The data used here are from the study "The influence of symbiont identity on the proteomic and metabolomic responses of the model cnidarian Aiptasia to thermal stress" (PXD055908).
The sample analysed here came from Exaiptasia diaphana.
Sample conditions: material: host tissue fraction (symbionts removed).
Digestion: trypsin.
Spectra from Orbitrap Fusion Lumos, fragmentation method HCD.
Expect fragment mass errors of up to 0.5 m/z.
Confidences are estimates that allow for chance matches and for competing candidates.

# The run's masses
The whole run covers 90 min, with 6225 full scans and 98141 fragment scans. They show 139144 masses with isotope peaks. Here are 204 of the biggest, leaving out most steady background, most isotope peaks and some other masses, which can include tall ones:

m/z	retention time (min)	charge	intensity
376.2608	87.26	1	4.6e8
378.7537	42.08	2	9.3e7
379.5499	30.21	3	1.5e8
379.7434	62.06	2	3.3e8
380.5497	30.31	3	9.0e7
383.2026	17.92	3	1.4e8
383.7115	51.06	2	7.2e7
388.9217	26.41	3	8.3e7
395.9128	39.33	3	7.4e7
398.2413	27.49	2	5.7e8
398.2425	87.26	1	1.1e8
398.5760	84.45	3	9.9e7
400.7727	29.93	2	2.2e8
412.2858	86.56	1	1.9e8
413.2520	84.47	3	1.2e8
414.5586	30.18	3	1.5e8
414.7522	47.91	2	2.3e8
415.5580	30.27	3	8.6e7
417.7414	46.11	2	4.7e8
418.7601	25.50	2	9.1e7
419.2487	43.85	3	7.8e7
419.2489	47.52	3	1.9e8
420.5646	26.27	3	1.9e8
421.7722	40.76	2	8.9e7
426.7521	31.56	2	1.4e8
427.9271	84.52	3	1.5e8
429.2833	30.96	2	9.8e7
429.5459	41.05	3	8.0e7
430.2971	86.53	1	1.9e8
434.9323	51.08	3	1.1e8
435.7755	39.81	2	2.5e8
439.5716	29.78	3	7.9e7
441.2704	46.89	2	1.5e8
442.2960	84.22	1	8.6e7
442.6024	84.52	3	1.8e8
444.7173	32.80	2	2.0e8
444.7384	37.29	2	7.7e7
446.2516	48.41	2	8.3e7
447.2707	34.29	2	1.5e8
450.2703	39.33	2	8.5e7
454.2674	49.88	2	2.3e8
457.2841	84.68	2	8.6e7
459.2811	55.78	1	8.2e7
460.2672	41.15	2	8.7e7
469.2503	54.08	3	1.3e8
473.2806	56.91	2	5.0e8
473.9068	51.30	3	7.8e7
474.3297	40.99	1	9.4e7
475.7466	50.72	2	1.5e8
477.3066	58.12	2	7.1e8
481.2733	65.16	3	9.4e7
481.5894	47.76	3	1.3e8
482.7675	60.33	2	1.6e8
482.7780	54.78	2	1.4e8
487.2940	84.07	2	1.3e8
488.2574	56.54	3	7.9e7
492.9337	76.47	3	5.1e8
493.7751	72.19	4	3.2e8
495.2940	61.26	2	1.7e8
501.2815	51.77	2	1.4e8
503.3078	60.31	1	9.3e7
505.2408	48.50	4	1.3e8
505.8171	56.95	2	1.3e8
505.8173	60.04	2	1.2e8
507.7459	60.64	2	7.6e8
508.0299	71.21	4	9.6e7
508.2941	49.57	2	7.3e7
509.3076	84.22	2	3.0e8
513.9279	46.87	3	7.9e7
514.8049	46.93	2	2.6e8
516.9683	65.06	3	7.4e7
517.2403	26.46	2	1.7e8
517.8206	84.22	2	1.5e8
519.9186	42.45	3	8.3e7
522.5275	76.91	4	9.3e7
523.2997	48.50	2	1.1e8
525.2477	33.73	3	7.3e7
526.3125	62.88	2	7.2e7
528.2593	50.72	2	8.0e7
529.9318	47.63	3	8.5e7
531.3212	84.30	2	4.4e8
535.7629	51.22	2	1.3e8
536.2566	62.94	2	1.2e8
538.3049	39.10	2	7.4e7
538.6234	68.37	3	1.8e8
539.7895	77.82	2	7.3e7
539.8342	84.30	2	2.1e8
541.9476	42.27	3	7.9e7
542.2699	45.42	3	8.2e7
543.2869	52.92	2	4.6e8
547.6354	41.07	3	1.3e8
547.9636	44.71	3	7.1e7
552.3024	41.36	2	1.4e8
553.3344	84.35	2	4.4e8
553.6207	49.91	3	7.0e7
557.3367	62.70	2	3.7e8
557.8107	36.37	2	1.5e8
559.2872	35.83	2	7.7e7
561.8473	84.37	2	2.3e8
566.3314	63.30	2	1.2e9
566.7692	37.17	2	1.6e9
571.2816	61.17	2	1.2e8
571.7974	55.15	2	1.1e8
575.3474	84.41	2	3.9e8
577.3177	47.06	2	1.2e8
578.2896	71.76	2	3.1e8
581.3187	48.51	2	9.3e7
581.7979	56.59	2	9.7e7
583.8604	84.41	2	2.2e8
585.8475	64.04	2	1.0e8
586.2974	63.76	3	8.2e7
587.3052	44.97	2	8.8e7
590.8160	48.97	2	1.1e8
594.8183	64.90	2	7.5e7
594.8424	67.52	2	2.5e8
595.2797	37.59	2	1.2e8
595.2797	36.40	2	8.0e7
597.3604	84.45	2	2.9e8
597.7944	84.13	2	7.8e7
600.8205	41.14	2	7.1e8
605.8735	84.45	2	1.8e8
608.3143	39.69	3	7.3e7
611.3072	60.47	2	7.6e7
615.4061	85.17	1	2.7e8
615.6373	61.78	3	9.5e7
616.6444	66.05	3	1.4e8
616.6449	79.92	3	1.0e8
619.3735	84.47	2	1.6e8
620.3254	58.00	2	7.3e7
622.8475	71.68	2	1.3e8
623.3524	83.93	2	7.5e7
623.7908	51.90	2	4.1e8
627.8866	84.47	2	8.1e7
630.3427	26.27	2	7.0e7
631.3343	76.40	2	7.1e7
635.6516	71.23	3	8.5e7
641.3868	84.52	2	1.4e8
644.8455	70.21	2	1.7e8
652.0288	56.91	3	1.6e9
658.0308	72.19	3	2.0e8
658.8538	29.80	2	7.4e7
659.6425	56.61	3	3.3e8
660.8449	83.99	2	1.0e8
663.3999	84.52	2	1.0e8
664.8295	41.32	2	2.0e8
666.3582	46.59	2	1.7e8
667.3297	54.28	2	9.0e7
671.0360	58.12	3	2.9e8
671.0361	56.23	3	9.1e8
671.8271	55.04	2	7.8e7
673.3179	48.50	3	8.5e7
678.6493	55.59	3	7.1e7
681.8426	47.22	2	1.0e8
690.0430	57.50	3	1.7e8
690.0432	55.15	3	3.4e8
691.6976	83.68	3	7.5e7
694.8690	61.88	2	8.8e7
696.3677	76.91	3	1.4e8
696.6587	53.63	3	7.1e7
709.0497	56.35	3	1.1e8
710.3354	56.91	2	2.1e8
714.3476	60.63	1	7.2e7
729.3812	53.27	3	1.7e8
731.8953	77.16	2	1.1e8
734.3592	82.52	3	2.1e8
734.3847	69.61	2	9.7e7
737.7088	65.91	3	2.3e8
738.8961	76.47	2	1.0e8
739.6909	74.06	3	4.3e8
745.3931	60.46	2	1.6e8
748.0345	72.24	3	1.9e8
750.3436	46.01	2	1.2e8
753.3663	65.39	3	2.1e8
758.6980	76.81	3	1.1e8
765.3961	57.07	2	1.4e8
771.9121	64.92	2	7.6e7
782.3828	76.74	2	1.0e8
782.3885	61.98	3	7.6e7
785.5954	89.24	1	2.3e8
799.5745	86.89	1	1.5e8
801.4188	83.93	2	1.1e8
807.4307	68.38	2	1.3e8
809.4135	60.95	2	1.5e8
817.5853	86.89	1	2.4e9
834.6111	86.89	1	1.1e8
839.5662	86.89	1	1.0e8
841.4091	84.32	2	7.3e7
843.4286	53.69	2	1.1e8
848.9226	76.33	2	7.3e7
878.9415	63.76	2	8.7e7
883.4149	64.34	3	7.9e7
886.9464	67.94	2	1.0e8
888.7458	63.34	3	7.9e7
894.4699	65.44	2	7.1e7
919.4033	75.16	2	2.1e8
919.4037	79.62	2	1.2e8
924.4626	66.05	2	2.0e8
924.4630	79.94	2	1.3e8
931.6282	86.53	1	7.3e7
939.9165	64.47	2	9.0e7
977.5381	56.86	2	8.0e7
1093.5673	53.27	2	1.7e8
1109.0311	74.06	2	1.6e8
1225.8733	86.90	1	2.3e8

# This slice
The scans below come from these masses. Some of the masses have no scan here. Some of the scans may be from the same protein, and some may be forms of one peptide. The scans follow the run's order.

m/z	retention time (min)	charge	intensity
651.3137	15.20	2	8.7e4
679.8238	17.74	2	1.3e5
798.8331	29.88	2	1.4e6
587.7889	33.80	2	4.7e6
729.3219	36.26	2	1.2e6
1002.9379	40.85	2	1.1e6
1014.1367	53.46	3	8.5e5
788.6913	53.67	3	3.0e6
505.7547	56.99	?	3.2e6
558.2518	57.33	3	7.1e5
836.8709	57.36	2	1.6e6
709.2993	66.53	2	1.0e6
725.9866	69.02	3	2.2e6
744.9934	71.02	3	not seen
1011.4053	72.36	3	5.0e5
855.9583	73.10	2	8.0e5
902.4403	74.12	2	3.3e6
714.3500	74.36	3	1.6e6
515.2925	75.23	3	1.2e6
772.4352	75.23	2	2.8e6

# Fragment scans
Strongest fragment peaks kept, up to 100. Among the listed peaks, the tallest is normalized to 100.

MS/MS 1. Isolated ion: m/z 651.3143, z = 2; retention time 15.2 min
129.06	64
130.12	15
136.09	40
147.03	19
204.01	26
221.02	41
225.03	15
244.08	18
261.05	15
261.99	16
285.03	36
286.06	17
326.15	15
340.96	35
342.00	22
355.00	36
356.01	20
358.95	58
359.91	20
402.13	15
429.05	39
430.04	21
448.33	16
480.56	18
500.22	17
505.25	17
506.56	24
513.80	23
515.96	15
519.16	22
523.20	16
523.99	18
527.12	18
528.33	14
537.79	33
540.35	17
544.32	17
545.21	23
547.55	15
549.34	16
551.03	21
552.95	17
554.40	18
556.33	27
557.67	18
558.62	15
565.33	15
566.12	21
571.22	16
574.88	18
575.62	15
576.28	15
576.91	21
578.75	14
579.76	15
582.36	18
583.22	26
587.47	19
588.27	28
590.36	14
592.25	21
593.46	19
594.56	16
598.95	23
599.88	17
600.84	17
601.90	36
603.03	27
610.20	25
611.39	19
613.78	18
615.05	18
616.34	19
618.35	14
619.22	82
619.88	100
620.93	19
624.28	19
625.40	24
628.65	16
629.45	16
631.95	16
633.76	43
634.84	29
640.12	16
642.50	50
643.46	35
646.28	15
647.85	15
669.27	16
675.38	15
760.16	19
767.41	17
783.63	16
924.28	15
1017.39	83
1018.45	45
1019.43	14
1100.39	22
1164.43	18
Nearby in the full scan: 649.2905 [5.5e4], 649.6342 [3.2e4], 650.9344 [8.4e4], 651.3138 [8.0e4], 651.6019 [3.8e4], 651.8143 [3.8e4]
Putative peptide: HM[Oxidation]GPTSSVSTGPK
Confidence: fairly high, 90%
Source protein: MAM and LDL-receptor class A domain-containing protein 1-like (A0A913XHN7)
What each peak is:
m/z 147.03: y1
m/z 244.08: y2
m/z 402.13: y4
m/z 588.27: y6
m/z 675.38: y7
m/z 1017.39: y11
m/z 1164.43: y12
m/z 285.03: b2
m/z 540.35: b5
m/z 129.06: y1-H2O
m/z 642.50: p-H2O^2
m/z 1018.45: y11 13C

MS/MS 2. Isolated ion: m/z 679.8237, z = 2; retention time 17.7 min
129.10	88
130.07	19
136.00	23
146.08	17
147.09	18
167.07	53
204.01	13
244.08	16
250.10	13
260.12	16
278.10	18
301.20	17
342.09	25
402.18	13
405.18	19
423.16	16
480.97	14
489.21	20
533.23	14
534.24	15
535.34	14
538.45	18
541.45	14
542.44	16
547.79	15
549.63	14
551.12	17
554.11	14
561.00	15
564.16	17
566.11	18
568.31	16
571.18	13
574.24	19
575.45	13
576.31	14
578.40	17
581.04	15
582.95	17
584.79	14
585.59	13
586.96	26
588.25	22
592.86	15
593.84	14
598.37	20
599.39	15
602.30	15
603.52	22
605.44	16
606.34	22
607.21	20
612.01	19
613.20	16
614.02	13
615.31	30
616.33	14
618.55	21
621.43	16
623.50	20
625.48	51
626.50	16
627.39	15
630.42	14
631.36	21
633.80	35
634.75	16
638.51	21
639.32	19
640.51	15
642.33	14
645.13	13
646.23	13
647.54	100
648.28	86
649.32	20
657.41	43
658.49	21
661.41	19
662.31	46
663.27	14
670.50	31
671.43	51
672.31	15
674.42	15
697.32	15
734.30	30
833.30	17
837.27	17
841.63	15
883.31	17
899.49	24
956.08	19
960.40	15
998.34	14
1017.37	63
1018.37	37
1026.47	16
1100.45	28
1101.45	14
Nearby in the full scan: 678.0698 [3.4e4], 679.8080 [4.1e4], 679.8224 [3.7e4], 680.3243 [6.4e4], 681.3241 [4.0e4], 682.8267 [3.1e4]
Relative to scan 1, this peptide measures about 57.02 Da heavier. Shared peaks include scan 1's y1, y2, y4, y6 and y11. Shifted by that mass: that scan's b2 to 342.09.
Putative peptide: [Carbamidomethyl]-HM[Oxidation]GPTSSVSTGPK
Confidence: low, 55%
Other possibilities: H[Carbamidomethyl]M[Oxidation]GPTSSVSTGPK - very low, 35%
Source protein: MAM and LDL-receptor class A domain-containing protein 1-like (A0A913XHN7)
What each peak is (best match):
m/z 147.09: y1
m/z 244.08: y2
m/z 301.20: y3
m/z 402.18: y4
m/z 489.21: y5
m/z 588.25: y6
m/z 960.40: y10
m/z 1017.37: y11
m/z 582.95: y12^2
m/z 342.09: b2
m/z 129.10: y1-H2O
m/z 167.07: a1
m/z 670.50: p-H2O^2
m/z 1018.37: y11 13C

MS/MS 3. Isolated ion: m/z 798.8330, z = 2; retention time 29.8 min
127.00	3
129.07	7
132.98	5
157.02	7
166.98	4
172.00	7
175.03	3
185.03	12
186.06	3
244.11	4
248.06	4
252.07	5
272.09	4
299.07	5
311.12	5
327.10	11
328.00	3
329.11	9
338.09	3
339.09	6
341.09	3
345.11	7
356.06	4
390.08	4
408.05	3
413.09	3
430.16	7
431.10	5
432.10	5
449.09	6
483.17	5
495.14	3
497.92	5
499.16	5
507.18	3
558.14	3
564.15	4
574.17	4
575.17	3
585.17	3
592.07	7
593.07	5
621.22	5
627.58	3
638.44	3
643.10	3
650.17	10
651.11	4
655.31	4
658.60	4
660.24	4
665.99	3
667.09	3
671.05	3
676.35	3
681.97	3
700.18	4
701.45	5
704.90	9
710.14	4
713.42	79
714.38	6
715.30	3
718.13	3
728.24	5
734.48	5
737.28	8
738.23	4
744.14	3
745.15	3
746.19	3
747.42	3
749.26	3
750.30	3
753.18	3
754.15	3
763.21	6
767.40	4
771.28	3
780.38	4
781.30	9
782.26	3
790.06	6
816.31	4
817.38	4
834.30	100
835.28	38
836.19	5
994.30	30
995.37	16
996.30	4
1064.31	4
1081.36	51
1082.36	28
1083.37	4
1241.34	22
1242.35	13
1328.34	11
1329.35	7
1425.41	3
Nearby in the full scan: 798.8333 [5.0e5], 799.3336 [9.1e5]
Putative peptide: GNPSC[Carbamidomethyl]SC[Carbamidomethyl]PSGYTGPR
Confidence: high, 99%
Source protein: MAM and LDL-receptor class A domain-containing protein 1-like (A0A913XHN7)
What each peak is:
m/z 175.03: y1
m/z 272.09: y2
m/z 329.11: y3
m/z 430.16: y4
m/z 650.17: y6
m/z 737.28: y7
m/z 834.30: y8
m/z 994.30: y9
m/z 1081.36: y10
m/z 1241.34: y11
m/z 1328.34: y12
m/z 1425.41: y13
m/z 713.42: y13^2
m/z 172.00: b2
m/z 356.06: b4
m/z 763.21: b7
m/z 157.02: y1-H2O
m/z 311.12: y3-H2O
m/z 413.09: y4-NH3
m/z 816.31: y8-H2O
m/z 817.38: y8-NH3
m/z 1064.31: y10-NH3
m/z 252.07: b3-NH3
m/z 338.09: b4-H2O
m/z 339.09: b4-NH3
m/z 585.17: b6-H2O
m/z 745.15: b7-H2O
m/z 746.19: b7-NH3
m/z 651.11: y6 13C
m/z 738.23: y7 13C
m/z 835.28: y8 13C
m/z 995.37: y9 13C
m/z 1082.36: y10 13C
m/z 1242.35: y11 13C
m/z 1329.35: y12 13C

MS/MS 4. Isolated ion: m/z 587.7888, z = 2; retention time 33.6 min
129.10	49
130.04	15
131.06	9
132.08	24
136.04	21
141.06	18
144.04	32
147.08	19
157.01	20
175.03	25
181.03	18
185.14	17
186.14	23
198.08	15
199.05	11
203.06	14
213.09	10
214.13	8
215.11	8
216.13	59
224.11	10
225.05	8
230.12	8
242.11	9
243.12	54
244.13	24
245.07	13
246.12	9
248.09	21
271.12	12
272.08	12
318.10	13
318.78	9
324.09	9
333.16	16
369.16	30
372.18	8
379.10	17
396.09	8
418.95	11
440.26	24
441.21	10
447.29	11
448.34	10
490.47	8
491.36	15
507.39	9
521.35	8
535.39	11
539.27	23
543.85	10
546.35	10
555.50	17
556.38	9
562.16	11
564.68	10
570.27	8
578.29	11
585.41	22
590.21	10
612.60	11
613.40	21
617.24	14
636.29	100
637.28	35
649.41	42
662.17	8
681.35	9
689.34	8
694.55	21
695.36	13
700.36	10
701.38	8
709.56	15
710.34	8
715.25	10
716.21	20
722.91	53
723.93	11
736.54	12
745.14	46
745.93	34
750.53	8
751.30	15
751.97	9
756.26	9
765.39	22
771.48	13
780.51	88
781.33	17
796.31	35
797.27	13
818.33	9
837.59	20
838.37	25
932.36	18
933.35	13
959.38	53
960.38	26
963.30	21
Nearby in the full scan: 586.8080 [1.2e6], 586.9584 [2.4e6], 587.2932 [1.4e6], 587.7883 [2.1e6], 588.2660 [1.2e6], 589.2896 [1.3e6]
Putative peptide: SQYC[Carbamidomethyl]PVAPPR
Confidence: high, 99%
Source protein: MAM and LDL-receptor class A domain-containing protein 1-like (A0A913XHN7)
What each peak is:
m/z 175.03: y1
m/z 272.08: y2
m/z 369.16: y3
m/z 440.26: y4
m/z 539.27: y5
m/z 636.29: y6
m/z 796.31: y7
m/z 959.38: y8
m/z 216.13: b2
m/z 379.10: b3
m/z 157.01: y1-H2O
m/z 521.35: y5-H2O
m/z 198.08: b2-H2O
m/z 136.04: imm. Y
m/z 637.28: y6 13C
m/z 797.27: y7 13C
m/z 960.38: y8 13C

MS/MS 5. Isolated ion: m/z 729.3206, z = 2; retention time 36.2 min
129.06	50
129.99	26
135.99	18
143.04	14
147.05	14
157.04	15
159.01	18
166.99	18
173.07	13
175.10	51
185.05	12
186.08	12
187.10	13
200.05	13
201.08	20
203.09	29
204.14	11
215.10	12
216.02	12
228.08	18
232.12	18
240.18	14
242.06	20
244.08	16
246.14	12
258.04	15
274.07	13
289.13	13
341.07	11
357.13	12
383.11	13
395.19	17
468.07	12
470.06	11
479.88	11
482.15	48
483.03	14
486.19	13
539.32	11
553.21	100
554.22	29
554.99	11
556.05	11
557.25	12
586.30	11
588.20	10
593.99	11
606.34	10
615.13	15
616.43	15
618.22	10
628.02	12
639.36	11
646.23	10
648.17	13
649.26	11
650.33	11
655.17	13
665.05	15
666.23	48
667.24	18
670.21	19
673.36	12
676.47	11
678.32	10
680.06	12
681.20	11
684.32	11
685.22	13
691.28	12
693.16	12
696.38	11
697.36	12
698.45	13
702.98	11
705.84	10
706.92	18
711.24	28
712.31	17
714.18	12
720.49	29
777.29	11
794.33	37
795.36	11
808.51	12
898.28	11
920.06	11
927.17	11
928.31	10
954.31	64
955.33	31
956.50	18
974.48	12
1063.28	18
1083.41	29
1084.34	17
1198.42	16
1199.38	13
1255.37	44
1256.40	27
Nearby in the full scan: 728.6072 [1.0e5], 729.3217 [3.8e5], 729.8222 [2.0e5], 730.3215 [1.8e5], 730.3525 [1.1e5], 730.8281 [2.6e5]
Putative peptide: TTGDEC[Carbamidomethyl]QIASYGR
Confidence: high, 99%
Source protein: MAM and LDL-receptor class A domain-containing protein 1-like (A0A913XHN7)
What each peak is:
m/z 395.19: y3
m/z 482.15: y4
m/z 553.21: y5
m/z 666.23: y6
m/z 794.33: y7
m/z 954.31: y8
m/z 1083.41: y9
m/z 1198.42: y10
m/z 1255.37: y11
m/z 203.09: b2
m/z 1063.28: b10
m/z 157.04: y1-H2O
m/z 777.29: y7-NH3
m/z 185.05: b2-H2O
m/z 242.06: b3-H2O
m/z 357.13: b4-H2O
m/z 486.19: b5-H2O
m/z 175.10: y1 or a2
m/z 232.12: y2 or a3
m/z 720.49: p-H2O^2
m/z 135.99: imm. Y
m/z 483.03: y4 13C
m/z 554.22: y5 13C
m/z 667.24: y6 13C
m/z 795.36: y7 13C
m/z 955.33: y8 13C
m/z 1084.34: y9 13C
m/z 1199.38: y10 13C
m/z 1256.40: y11 13C

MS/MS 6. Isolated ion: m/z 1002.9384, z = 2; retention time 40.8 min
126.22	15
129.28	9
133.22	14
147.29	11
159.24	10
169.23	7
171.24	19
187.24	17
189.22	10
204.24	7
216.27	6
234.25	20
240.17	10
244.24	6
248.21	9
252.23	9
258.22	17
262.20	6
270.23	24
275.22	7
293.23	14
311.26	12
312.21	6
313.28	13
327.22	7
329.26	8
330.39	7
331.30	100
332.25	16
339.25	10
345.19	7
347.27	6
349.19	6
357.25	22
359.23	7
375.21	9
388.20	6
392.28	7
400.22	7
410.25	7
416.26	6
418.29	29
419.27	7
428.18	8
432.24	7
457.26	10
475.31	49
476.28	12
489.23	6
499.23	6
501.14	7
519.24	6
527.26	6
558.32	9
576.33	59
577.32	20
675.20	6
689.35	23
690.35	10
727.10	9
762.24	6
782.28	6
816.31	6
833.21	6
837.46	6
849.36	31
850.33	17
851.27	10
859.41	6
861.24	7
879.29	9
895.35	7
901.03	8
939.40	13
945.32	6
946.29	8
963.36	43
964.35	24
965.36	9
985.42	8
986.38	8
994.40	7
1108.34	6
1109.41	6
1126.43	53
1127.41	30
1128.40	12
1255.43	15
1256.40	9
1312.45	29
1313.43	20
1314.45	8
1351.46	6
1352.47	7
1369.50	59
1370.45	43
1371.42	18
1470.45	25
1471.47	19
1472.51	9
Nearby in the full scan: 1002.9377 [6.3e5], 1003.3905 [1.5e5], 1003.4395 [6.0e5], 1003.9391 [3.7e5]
Putative peptide: VSTSC[Carbamidomethyl]TGGEYNC[Carbamidomethyl]LTGSPSK
Confidence: high, 99%
Source protein: MAM and LDL-receptor class A domain-containing protein 1-like (A0A913XHN7)
What each peak is:
m/z 147.29: y1
m/z 234.25: y2
m/z 331.30: y3
m/z 418.29: y4
m/z 475.31: y5
m/z 576.33: y6
m/z 689.35: y7
m/z 849.36: y8
m/z 963.36: y9
m/z 1126.43: y10
m/z 1255.43: y11
m/z 1312.45: y12
m/z 1369.50: y13
m/z 1470.45: y14
m/z 859.41: y16^2
m/z 187.24: b2
m/z 375.21: b4
m/z 879.29: b9
m/z 400.22: y4-H2O
m/z 457.26: y5-H2O
m/z 558.32: y6-H2O
m/z 945.32: y9-H2O
m/z 1108.34: y10-H2O
m/z 1351.46: y13-H2O
m/z 1352.47: y13-NH3
m/z 169.23: b2-H2O
m/z 270.23: b3-H2O
m/z 357.25: b4-H2O
m/z 675.20: b7-H2O
m/z 861.24: b9-H2O
m/z 159.24: a2
m/z 347.27: a4
m/z 419.27: y4 13C
m/z 476.28: y5 13C
m/z 577.32: y6 13C
m/z 690.35: y7 13C
m/z 850.33: y8 13C
m/z 964.35: y9 13C
m/z 1127.41: y10 13C
m/z 1256.40: y11 13C
m/z 1313.43: y12 13C
m/z 1370.45: y13 13C
m/z 1471.47: y14 13C

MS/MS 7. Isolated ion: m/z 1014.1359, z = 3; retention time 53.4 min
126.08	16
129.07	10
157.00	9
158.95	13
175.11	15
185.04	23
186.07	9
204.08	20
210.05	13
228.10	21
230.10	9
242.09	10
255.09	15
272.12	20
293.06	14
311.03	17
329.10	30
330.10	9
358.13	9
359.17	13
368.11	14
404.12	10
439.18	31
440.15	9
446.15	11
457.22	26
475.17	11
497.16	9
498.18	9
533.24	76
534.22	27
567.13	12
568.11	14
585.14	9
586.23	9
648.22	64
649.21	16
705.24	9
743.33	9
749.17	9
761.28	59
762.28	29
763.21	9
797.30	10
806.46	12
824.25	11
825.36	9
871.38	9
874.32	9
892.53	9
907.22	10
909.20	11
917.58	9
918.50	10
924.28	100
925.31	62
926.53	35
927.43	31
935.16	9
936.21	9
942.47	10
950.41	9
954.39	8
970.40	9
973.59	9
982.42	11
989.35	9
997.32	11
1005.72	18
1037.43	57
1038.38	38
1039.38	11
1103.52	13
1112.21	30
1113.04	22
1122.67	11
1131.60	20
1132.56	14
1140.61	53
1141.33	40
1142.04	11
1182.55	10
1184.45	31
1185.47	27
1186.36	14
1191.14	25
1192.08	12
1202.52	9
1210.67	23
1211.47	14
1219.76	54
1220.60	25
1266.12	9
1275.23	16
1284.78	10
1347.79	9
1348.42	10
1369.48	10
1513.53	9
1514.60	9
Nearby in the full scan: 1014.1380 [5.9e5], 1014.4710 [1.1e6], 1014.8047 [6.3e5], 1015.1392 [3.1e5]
Putative peptide: GSTTGAQGTGPTGDHTTGSGQFLYIDSSSPR
Confidence: high, 99%
Source protein: MAM and LDL-receptor class A domain-containing protein 1-like (A0A913XHN7)
What each peak is:
m/z 175.11: y1
m/z 272.12: y2
m/z 359.17: y3
m/z 446.15: y4
m/z 533.24: y5
m/z 648.22: y6
m/z 924.28: y8
m/z 1037.43: y9
m/z 1184.45: y10
m/z 1369.48: y12
m/z 1513.53: y14
m/z 1112.21: y21^2
m/z 1191.14: y23^2
m/z 1219.76: y24^2
m/z 1347.79: y27^2
m/z 404.12: b5
m/z 475.17: b6
m/z 157.00: y1-H2O
m/z 255.09: y2-NH3
m/z 329.10: b4-H2O
m/z 585.14: b7-H2O
m/z 743.33: y7-H2O or b9-H2O
m/z 761.28: y7 or b9
m/z 1131.60: b24-H2O^2 or y22-H2O^2
m/z 1140.61: y22^2 or b24^2
m/z 534.22: y5 13C
m/z 649.21: y6 13C
m/z 925.31: y8 13C
m/z 1038.38: y9 13C
m/z 1185.47: y10 13C
m/z 1514.60: y14 13C

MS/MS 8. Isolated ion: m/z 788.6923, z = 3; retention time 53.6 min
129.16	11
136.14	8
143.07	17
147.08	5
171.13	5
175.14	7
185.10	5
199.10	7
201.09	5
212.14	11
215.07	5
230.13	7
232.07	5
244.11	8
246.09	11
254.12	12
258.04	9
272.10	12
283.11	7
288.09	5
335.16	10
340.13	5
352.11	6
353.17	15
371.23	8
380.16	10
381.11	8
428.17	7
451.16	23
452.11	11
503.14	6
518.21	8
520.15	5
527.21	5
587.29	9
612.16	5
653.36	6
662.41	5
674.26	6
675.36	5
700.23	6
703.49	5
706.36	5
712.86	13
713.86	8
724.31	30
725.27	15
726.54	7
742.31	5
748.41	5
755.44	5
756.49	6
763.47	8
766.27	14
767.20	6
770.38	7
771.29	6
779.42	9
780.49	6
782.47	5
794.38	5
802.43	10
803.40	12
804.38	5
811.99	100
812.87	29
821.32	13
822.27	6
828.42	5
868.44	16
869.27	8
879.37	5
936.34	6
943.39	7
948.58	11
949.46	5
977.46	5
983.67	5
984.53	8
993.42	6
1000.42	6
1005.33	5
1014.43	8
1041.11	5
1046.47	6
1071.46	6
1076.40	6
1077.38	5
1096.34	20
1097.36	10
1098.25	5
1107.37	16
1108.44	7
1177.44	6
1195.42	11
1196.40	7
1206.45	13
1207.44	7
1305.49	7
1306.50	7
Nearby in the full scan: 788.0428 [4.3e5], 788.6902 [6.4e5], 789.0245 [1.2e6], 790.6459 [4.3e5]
Putative peptide: EGPNAC[Carbamidomethyl]IPTTQVC[Carbamidomethyl]DFRPNC[Carbamidomethyl]K
Confidence: high, 99%
Source protein: MAM and LDL-receptor class A domain-containing protein 1-like (A0A913XHN7)
What each peak is:
m/z 147.08: y1
m/z 518.21: y4
m/z 674.26: y5
m/z 821.32: y6
m/z 936.34: y7
m/z 1096.34: y8
m/z 1195.42: y9
m/z 662.41: y10^2
m/z 712.86: y11^2
m/z 811.99: y13^2
m/z 868.44: y14^2
m/z 948.58: y15^2
m/z 742.31: b7
m/z 129.16: y1-H2O
m/z 1177.44: y9-H2O
m/z 380.16: b4-H2O
m/z 451.16: b5-H2O
m/z 612.16: b6-NH3
m/z 724.31: b7-H2O
m/z 763.47: y12^2 or b14-H2O^2
m/z 725.27: b7-H2O 13C
m/z 1097.36: y8 13C
m/z 1196.40: y9 13C

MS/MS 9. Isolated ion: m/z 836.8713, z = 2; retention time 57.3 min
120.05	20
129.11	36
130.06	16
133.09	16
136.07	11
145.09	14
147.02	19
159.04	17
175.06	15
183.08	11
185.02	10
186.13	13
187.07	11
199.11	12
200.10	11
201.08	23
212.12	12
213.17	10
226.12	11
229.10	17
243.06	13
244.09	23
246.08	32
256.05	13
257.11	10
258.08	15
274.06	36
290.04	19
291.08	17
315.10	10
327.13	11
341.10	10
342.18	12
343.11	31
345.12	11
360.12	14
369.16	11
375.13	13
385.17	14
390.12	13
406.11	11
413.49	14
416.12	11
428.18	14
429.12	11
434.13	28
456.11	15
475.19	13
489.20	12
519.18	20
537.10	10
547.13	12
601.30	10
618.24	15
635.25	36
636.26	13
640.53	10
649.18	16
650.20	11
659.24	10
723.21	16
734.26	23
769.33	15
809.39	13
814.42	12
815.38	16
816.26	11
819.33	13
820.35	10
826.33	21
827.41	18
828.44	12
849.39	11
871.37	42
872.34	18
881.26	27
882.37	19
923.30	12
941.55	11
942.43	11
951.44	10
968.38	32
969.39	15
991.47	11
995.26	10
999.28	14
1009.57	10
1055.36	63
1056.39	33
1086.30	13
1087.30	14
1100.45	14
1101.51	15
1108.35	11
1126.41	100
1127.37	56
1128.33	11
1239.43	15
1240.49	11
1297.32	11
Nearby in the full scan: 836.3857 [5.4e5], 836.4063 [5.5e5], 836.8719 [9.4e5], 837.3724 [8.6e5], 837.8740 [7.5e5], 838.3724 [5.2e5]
Putative peptide: SGEC[Carbamidomethyl]IASSFVC[Carbamidomethyl]DNVK
Confidence: high, 99%
Source protein: MAM and LDL-receptor class A domain-containing protein 1-like (A0A913XHN7)
What each peak is:
m/z 147.02: y1
m/z 246.08: y2
m/z 360.12: y3
m/z 475.19: y4
m/z 635.25: y5
m/z 734.26: y6
m/z 881.26: y7
m/z 968.38: y8
m/z 1055.36: y9
m/z 1126.41: y10
m/z 1239.43: y11
m/z 145.09: b2
m/z 274.06: b3
m/z 434.13: b4
m/z 547.13: b5
m/z 618.24: b6
m/z 129.11: y1-H2O
m/z 229.10: y2-NH3
m/z 342.18: y3-H2O
m/z 343.11: y3-NH3
m/z 256.05: b3-H2O
m/z 416.12: b4-H2O
m/z 406.11: a4
m/z 519.18: a5
m/z 120.05: imm. F
m/z 636.26: y5 13C
m/z 882.37: y7 13C
m/z 969.39: y8 13C
m/z 1056.39: y9 13C
m/z 1127.37: y10 13C
m/z 1240.49: y11 13C

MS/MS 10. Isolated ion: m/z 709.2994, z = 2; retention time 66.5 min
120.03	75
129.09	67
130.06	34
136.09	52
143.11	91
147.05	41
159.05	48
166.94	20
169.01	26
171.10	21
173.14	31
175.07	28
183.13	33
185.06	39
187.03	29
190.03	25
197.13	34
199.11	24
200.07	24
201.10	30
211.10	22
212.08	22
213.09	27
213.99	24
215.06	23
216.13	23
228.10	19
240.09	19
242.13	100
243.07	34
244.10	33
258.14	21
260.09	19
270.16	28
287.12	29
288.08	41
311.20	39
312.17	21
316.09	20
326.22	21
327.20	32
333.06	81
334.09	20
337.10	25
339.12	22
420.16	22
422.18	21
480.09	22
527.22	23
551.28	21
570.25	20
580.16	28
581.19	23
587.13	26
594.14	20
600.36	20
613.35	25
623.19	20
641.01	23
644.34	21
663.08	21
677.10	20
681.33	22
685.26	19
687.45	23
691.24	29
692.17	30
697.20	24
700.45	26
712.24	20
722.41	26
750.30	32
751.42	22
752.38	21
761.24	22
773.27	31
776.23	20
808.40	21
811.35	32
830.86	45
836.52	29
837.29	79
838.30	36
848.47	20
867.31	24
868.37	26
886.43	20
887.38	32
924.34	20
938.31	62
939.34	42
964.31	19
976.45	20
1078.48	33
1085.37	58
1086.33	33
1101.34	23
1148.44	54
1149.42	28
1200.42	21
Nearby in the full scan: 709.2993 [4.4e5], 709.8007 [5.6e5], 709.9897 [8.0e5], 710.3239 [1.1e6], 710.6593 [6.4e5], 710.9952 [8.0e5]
Putative peptide: [Carbamidomethyl]-C[Carbamidomethyl]DFTSGLC[Carbamidomethyl]SWK
Confidence: fairly high, 85%
Other possibilities: C[Carbamidomethyl]D[Carbamidomethyl]FTSGLC[Carbamidomethyl]SWK - very low, 5%
Source protein: MAM and LDL-receptor class A domain-containing protein 1-like (A0A913XHN7)
What each peak is (best match):
m/z 147.05: y1
m/z 420.16: y3
m/z 580.16: y4
m/z 750.30: y6
m/z 837.29: y7
m/z 938.31: y8
m/z 1200.42: y10
m/z 480.09: b3
m/z 129.09: y1-H2O
m/z 316.09: y2-NH3
m/z 190.03: a1
m/z 697.20: a6
m/z 333.06: y2 or b2
m/z 1085.37: y9 or b9
m/z 700.45: p-H2O^2
m/z 120.03: imm. F
m/z 159.05: imm. W
m/z 939.34: y8 13C

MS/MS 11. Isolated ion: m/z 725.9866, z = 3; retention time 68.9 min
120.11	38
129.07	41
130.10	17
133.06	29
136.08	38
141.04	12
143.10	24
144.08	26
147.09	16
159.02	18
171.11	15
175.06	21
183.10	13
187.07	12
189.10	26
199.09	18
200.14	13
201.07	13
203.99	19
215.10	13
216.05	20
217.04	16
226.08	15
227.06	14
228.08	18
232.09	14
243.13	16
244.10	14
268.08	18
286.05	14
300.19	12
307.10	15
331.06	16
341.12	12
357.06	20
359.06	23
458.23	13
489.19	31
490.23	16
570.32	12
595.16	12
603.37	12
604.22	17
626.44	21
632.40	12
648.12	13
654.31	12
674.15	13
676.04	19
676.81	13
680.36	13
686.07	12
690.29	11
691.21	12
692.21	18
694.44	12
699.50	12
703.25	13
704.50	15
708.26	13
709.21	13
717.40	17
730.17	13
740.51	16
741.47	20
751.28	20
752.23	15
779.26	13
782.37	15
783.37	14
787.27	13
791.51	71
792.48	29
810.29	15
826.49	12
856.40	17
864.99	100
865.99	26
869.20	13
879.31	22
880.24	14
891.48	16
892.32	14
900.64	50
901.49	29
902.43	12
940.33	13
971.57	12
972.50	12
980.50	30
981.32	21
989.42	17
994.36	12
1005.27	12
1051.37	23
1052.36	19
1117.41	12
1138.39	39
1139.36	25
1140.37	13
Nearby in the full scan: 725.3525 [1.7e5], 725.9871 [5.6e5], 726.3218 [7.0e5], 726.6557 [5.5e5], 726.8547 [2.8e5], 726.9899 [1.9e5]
Putative peptide: DTC[Carbamidomethyl]AFTNDLSGDKFDWQR
Confidence: high, 99%
Source protein: MAM and LDL-receptor class A domain-containing protein 1-like (A0A913XHN7)
What each peak is:
m/z 175.06: y1
m/z 489.19: y3
m/z 604.22: y4
m/z 751.28: y5
m/z 879.31: y6
m/z 994.36: y7
m/z 1051.37: y8
m/z 1138.39: y9
m/z 626.44: y10^2
m/z 791.51: y13^2
m/z 864.99: y14^2
m/z 900.64: y15^2
m/z 980.50: y16^2
m/z 595.16: b5
m/z 810.29: b7
m/z 286.05: y2-NH3
m/z 359.06: b3-H2O
m/z 120.11: imm. F
m/z 159.02: imm. W
m/z 880.24: y6 13C
m/z 1052.36: y8 13C
m/z 1139.36: y9 13C

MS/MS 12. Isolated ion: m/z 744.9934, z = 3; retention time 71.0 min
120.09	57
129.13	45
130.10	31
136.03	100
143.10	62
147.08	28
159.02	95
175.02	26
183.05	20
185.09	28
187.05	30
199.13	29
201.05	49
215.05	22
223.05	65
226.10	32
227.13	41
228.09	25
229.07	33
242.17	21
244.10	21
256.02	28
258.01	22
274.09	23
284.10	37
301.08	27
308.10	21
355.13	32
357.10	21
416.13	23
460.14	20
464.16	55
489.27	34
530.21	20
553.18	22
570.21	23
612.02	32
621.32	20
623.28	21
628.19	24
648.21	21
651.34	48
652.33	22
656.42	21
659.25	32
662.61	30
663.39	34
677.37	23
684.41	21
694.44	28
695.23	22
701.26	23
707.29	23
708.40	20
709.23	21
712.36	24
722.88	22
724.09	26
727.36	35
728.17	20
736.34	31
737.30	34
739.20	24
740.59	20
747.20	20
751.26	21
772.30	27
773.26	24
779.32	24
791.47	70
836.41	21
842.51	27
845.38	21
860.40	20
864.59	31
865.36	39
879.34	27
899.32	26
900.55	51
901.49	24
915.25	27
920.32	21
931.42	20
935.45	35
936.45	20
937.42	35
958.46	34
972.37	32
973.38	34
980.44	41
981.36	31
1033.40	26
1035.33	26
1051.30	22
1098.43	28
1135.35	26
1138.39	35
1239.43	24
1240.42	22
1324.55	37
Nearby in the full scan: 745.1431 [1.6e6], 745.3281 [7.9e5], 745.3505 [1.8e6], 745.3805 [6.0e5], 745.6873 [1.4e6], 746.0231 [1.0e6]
Putative peptide: D[Carbamidomethyl]TC[Carbamidomethyl]AFTNDLSGDKFDWQR
Confidence: low, 40%
Other possibilities: [Carbamidomethyl]-DTC[Carbamidomethyl]AFTNDLSGDKFDWQR - very low, 30%
Source protein: MAM and LDL-receptor class A domain-containing protein 1-like (A0A913XHN7), if the peptide is right
What each peak is (best match):
m/z 175.02: y1
m/z 489.27: y3
m/z 751.26: y5
m/z 879.34: y6
m/z 1051.30: y8
m/z 1138.39: y9
m/z 570.21: y9^2
m/z 791.47: y13^2
m/z 865.36: y14^2
m/z 900.55: y15^2
m/z 980.44: y16^2
m/z 274.09: b2
m/z 1239.43: b11
m/z 1033.40: y8-H2O
m/z 256.02: b2-H2O
m/z 416.13: b3-H2O
m/z 739.20: p-H2O^3
m/z 120.09: imm. F
m/z 159.02: imm. W
m/z 1240.42: b11 13C

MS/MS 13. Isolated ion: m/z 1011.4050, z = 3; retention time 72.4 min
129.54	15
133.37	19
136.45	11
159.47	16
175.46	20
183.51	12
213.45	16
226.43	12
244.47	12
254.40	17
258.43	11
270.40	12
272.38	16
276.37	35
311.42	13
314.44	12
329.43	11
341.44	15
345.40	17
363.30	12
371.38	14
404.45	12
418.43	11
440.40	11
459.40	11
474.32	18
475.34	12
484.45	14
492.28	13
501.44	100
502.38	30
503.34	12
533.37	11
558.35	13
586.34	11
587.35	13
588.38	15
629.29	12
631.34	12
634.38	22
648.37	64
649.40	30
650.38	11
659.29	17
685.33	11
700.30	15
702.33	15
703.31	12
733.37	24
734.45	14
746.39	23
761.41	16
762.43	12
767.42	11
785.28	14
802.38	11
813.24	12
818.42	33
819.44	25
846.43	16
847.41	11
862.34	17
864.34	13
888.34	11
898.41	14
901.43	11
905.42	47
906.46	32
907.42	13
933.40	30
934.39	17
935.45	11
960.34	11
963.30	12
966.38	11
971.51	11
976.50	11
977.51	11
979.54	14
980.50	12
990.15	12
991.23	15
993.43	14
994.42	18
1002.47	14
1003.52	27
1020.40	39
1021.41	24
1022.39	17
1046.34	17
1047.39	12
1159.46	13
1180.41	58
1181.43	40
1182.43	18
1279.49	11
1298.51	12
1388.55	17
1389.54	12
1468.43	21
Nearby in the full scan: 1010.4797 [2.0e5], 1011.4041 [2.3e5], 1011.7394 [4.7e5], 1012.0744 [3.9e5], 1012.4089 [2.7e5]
Putative peptide: DC[Carbamidomethyl]SEPLC[Carbamidomethyl]C[Carbamidomethyl]GASC[Carbamidomethyl]SGPDVC[Carbamidomethyl]DSGIFPGATR
Confidence: high, 99%
Source protein: MAM and LDL-receptor class A domain-containing protein 1-like (A0A913XHN7)
What each peak is:
m/z 276.37: y2
m/z 404.45: y4
m/z 501.44: y5
m/z 648.37: y6
m/z 761.41: y7
m/z 905.42: y9
m/z 1020.40: y10
m/z 1180.41: y11
m/z 1279.49: y12
m/z 746.39: y14^2
m/z 898.41: y17^2
m/z 363.30: b3
m/z 492.28: b4
m/z 702.33: b6
m/z 862.34: b7
m/z 1003.52: y10-NH3
m/z 818.42: y8 or y16^2
m/z 502.38: y5 13C
m/z 649.40: y6 13C
m/z 906.46: y9 13C
m/z 1021.41: y10 13C
m/z 1181.43: y11 13C

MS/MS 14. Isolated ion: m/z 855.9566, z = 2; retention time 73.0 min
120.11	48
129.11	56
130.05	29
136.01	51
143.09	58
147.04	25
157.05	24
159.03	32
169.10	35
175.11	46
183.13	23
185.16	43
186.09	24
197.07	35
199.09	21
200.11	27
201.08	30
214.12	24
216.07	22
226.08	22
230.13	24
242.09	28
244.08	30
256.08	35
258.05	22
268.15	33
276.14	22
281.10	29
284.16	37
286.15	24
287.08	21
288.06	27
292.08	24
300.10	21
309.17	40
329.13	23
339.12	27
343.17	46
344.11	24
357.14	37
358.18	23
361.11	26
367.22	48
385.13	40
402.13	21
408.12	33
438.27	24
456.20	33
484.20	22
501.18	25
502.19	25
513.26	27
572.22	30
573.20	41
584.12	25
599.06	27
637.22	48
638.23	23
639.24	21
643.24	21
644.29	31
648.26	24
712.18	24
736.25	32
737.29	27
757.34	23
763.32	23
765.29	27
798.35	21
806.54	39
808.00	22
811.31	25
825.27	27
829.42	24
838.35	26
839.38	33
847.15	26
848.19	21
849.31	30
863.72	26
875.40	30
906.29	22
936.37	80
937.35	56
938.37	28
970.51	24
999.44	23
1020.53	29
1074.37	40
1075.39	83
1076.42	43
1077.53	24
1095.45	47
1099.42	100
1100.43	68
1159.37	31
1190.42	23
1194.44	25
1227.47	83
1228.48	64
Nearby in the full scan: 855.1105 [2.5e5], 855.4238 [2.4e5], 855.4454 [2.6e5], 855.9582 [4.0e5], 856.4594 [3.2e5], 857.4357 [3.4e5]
Putative peptide: VPSTVQYSIVFESVR
Confidence: high, 99%
Source protein: MAM and LDL-receptor class A domain-containing protein 1-like (A0A913XHN7)
What each peak is:
m/z 175.11: y1
m/z 361.11: y3
m/z 637.22: y5
m/z 736.25: y6
m/z 849.31: y7
m/z 936.37: y8
m/z 1099.42: y9
m/z 1227.47: y10
m/z 806.54: y14^2
m/z 197.07: b2
m/z 284.16: b3
m/z 385.13: b4
m/z 484.20: b5
m/z 1074.37: b10
m/z 157.05: y1-H2O
m/z 757.34: b7-H2O
m/z 169.10: a2
m/z 584.12: a6
m/z 256.08: a3 or y2-H2O
m/z 847.15: p-H2O^2
m/z 120.11: imm. F
m/z 136.01: imm. Y
m/z 638.23: y5 13C
m/z 937.35: y8 13C
m/z 1100.43: y9 13C
m/z 1228.48: y10 13C

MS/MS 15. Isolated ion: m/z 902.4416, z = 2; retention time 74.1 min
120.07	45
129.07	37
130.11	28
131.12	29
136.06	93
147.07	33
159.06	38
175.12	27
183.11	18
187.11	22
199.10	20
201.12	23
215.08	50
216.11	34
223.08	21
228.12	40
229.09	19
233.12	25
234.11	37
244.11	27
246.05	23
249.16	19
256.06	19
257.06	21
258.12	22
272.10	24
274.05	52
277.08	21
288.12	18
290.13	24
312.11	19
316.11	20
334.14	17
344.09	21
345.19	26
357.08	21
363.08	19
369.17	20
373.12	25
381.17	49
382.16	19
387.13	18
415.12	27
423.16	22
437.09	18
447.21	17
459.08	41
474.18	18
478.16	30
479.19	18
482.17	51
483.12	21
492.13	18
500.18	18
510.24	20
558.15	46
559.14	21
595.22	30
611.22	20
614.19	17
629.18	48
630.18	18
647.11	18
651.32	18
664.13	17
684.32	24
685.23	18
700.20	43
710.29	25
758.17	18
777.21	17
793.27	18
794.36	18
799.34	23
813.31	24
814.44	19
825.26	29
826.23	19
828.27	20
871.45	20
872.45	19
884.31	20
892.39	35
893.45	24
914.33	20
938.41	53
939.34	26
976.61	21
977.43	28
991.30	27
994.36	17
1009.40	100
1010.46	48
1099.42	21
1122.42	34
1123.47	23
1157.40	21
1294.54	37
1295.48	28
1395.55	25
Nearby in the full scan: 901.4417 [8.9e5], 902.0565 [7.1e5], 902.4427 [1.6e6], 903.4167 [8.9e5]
Putative peptide: GTSYTGDIALDDITFSK
Confidence: high, 99%
Source protein: MAM and LDL-receptor class A domain-containing protein 1-like (A0A913XHN7)
What each peak is:
m/z 147.07: y1
m/z 234.11: y2
m/z 381.17: y3
m/z 482.17: y4
m/z 595.22: y5
m/z 710.29: y6
m/z 825.26: y7
m/z 938.41: y8
m/z 1009.40: y9
m/z 1122.42: y10
m/z 1294.54: y12
m/z 1395.55: y13
m/z 159.06: b2
m/z 246.05: b3
m/z 510.24: b5
m/z 129.07: y1-H2O
m/z 363.08: y3-H2O
m/z 492.13: b5-H2O
m/z 664.13: b7-H2O
m/z 777.21: b8-H2O
m/z 120.07: imm. F
m/z 136.06: imm. Y
m/z 483.12: y4 13C
m/z 826.23: y7 13C
m/z 939.34: y8 13C
m/z 1010.46: y9 13C
m/z 1123.47: y10 13C
m/z 1295.48: y12 13C

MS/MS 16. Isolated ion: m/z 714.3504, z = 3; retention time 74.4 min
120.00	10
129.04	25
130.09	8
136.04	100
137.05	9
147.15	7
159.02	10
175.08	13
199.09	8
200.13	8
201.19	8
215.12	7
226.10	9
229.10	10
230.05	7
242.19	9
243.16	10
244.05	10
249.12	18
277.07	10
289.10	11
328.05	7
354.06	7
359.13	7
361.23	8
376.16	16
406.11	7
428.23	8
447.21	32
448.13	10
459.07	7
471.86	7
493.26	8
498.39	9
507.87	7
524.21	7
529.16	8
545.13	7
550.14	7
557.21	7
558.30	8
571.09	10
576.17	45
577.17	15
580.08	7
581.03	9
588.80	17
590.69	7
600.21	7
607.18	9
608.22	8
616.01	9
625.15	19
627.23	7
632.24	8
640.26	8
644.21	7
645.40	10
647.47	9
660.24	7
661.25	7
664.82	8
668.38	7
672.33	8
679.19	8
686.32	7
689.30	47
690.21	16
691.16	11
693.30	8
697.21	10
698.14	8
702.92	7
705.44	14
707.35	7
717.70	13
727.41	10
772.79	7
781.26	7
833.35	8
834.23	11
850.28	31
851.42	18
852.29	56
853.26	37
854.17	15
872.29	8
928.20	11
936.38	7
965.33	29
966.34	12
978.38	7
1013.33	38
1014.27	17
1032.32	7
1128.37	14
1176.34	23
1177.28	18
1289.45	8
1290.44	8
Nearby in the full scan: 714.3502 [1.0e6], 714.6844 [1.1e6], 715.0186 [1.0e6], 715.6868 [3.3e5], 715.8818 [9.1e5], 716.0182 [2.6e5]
Putative peptide: DHTLGTPAGYYLYLEASGGR
Confidence: high, 99%
Source protein: MAM and LDL-receptor class A domain-containing protein 1-like (A0A913XHN7)
What each peak is:
m/z 175.08: y1
m/z 289.10: y3
m/z 376.16: y4
m/z 447.21: y5
m/z 576.17: y6
m/z 689.30: y7
m/z 852.29: y8
m/z 965.33: y9
m/z 1128.37: y10
m/z 354.06: b3
m/z 524.21: b5
m/z 625.15: b6
m/z 850.28: b9
m/z 1176.34: b11
m/z 588.80: b11^2
m/z 1289.45: b12
m/z 645.40: b12^2
m/z 359.13: y4-NH3
m/z 834.23: y8-H2O
m/z 607.18: b6-H2O
m/z 498.39: b10-H2O^2
m/z 717.70: b13-H2O^2
m/z 1013.33: b10 or y19^2
m/z 136.04: imm. Y
m/z 448.13: y5 13C
m/z 577.17: y6 13C
m/z 690.21: y7 13C
m/z 851.42: b9 13C
m/z 853.26: y8 13C
m/z 966.34: y9 13C
m/z 1177.28: b11 13C

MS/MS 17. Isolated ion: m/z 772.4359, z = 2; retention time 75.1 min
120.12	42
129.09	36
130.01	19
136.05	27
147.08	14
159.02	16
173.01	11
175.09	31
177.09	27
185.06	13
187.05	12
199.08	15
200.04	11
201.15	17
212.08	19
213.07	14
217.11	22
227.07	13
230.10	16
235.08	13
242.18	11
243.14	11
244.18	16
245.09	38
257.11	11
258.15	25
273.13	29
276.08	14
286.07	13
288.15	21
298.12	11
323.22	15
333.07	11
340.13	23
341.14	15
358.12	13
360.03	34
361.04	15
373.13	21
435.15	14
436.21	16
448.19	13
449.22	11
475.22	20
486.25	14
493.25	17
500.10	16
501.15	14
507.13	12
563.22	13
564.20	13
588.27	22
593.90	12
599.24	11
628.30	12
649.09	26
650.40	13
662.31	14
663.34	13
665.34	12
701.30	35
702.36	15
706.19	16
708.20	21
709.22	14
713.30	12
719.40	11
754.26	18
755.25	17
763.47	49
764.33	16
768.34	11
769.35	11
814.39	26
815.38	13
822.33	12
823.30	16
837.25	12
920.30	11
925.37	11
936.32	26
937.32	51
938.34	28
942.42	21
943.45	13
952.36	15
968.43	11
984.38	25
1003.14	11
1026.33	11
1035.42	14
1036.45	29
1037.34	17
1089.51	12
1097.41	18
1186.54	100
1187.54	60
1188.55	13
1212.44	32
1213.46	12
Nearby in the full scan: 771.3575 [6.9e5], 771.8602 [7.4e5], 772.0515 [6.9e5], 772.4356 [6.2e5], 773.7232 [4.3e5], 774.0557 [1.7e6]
Putative peptide: QTQPFQILIQATR
Confidence: high, 99%
Source protein: MAM and LDL-receptor class A domain-containing protein 1-like (A0A913XHN7)
What each peak is:
m/z 175.09: y1
m/z 276.08: y2
m/z 475.22: y4
m/z 588.27: y5
m/z 701.30: y6
m/z 814.39: y7
m/z 942.42: y8
m/z 1089.51: y9
m/z 1186.54: y10
m/z 593.90: y10^2
m/z 230.10: b2
m/z 358.12: b3
m/z 212.08: b2-H2O
m/z 340.13: b3-H2O
m/z 763.47: p-H2O^2
m/z 120.12: imm. F
m/z 702.36: y6 13C
m/z 815.38: y7 13C
m/z 943.45: y8 13C
m/z 1187.54: y10 13C

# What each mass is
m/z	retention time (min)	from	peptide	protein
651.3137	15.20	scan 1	HM[Oxidation]GPTSSVSTGPK	MAM and LDL-receptor class A domain-containing protein 1-like (A0A913XHN7)
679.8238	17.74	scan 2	[Carbamidomethyl]-HM[Oxidation]GPTSSVSTGPK (site uncertain)	MAM and LDL-receptor class A domain-containing protein 1-like (A0A913XHN7)
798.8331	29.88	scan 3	GNPSC[Carbamidomethyl]SC[Carbamidomethyl]PSGYTGPR	MAM and LDL-receptor class A domain-containing protein 1-like (A0A913XHN7)
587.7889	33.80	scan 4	SQYC[Carbamidomethyl]PVAPPR	MAM and LDL-receptor class A domain-containing protein 1-like (A0A913XHN7)
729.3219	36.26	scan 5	TTGDEC[Carbamidomethyl]QIASYGR	MAM and LDL-receptor class A domain-containing protein 1-like (A0A913XHN7)
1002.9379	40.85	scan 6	VSTSC[Carbamidomethyl]TGGEYNC[Carbamidomethyl]LTGSPSK	MAM and LDL-receptor class A domain-containing protein 1-like (A0A913XHN7)
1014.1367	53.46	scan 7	GSTTGAQGTGPTGDHTTGSGQFLYIDSSSPR	MAM and LDL-receptor class A domain-containing protein 1-like (A0A913XHN7)
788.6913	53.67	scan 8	EGPNAC[Carbamidomethyl]IPTTQVC[Carbamidomethyl]DFRPNC[Carbamidomethyl]K	MAM and LDL-receptor class A domain-containing protein 1-like (A0A913XHN7)
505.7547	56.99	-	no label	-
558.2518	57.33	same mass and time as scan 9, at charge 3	SGEC[Carbamidomethyl]IASSFVC[Carbamidomethyl]DNVK	MAM and LDL-receptor class A domain-containing protein 1-like (A0A913XHN7)
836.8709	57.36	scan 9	SGEC[Carbamidomethyl]IASSFVC[Carbamidomethyl]DNVK	MAM and LDL-receptor class A domain-containing protein 1-like (A0A913XHN7)
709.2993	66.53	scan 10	[Carbamidomethyl]-C[Carbamidomethyl]DFTSGLC[Carbamidomethyl]SWK (site uncertain)	MAM and LDL-receptor class A domain-containing protein 1-like (A0A913XHN7)
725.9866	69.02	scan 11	DTC[Carbamidomethyl]AFTNDLSGDKFDWQR	MAM and LDL-receptor class A domain-containing protein 1-like (A0A913XHN7)
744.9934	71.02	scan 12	D[Carbamidomethyl]TC[Carbamidomethyl]AFTNDLSGDKFDWQR (only a guess)	MAM and LDL-receptor class A domain-containing protein 1-like (A0A913XHN7), if the peptide is right
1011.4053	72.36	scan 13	DC[Carbamidomethyl]SEPLC[Carbamidomethyl]C[Carbamidomethyl]GASC[Carbamidomethyl]SGPDVC[Carbamidomethyl]DSGIFPGATR	MAM and LDL-receptor class A domain-containing protein 1-like (A0A913XHN7)
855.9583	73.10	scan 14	VPSTVQYSIVFESVR	MAM and LDL-receptor class A domain-containing protein 1-like (A0A913XHN7)
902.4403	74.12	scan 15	GTSYTGDIALDDITFSK	MAM and LDL-receptor class A domain-containing protein 1-like (A0A913XHN7)
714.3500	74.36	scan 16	DHTLGTPAGYYLYLEASGGR	MAM and LDL-receptor class A domain-containing protein 1-like (A0A913XHN7)
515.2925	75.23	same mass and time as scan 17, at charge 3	QTQPFQILIQATR	MAM and LDL-receptor class A domain-containing protein 1-like (A0A913XHN7)
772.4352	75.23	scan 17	QTQPFQILIQATR	MAM and LDL-receptor class A domain-containing protein 1-like (A0A913XHN7)

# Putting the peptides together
- Scans 1, 2, 3, 4, 5, 6, 7, 8, 9, 10, 11, 13, 14, 15, 16 and 17: 15 peptides of MAM and LDL-receptor class A domain-containing protein 1-like (A0A913XHN7). These scans cover residues 1814-1830, 2284-2314, 4000-4019, 4310-4322, 4389-4399, 4585-4604, 5287-5317, 5618-5632, 6142-6154, 6189-6216, 6438-6452, 6603-6617, 6699-6717 and 6822-6831 of its 6965 residues. Scan 12 may belong here too.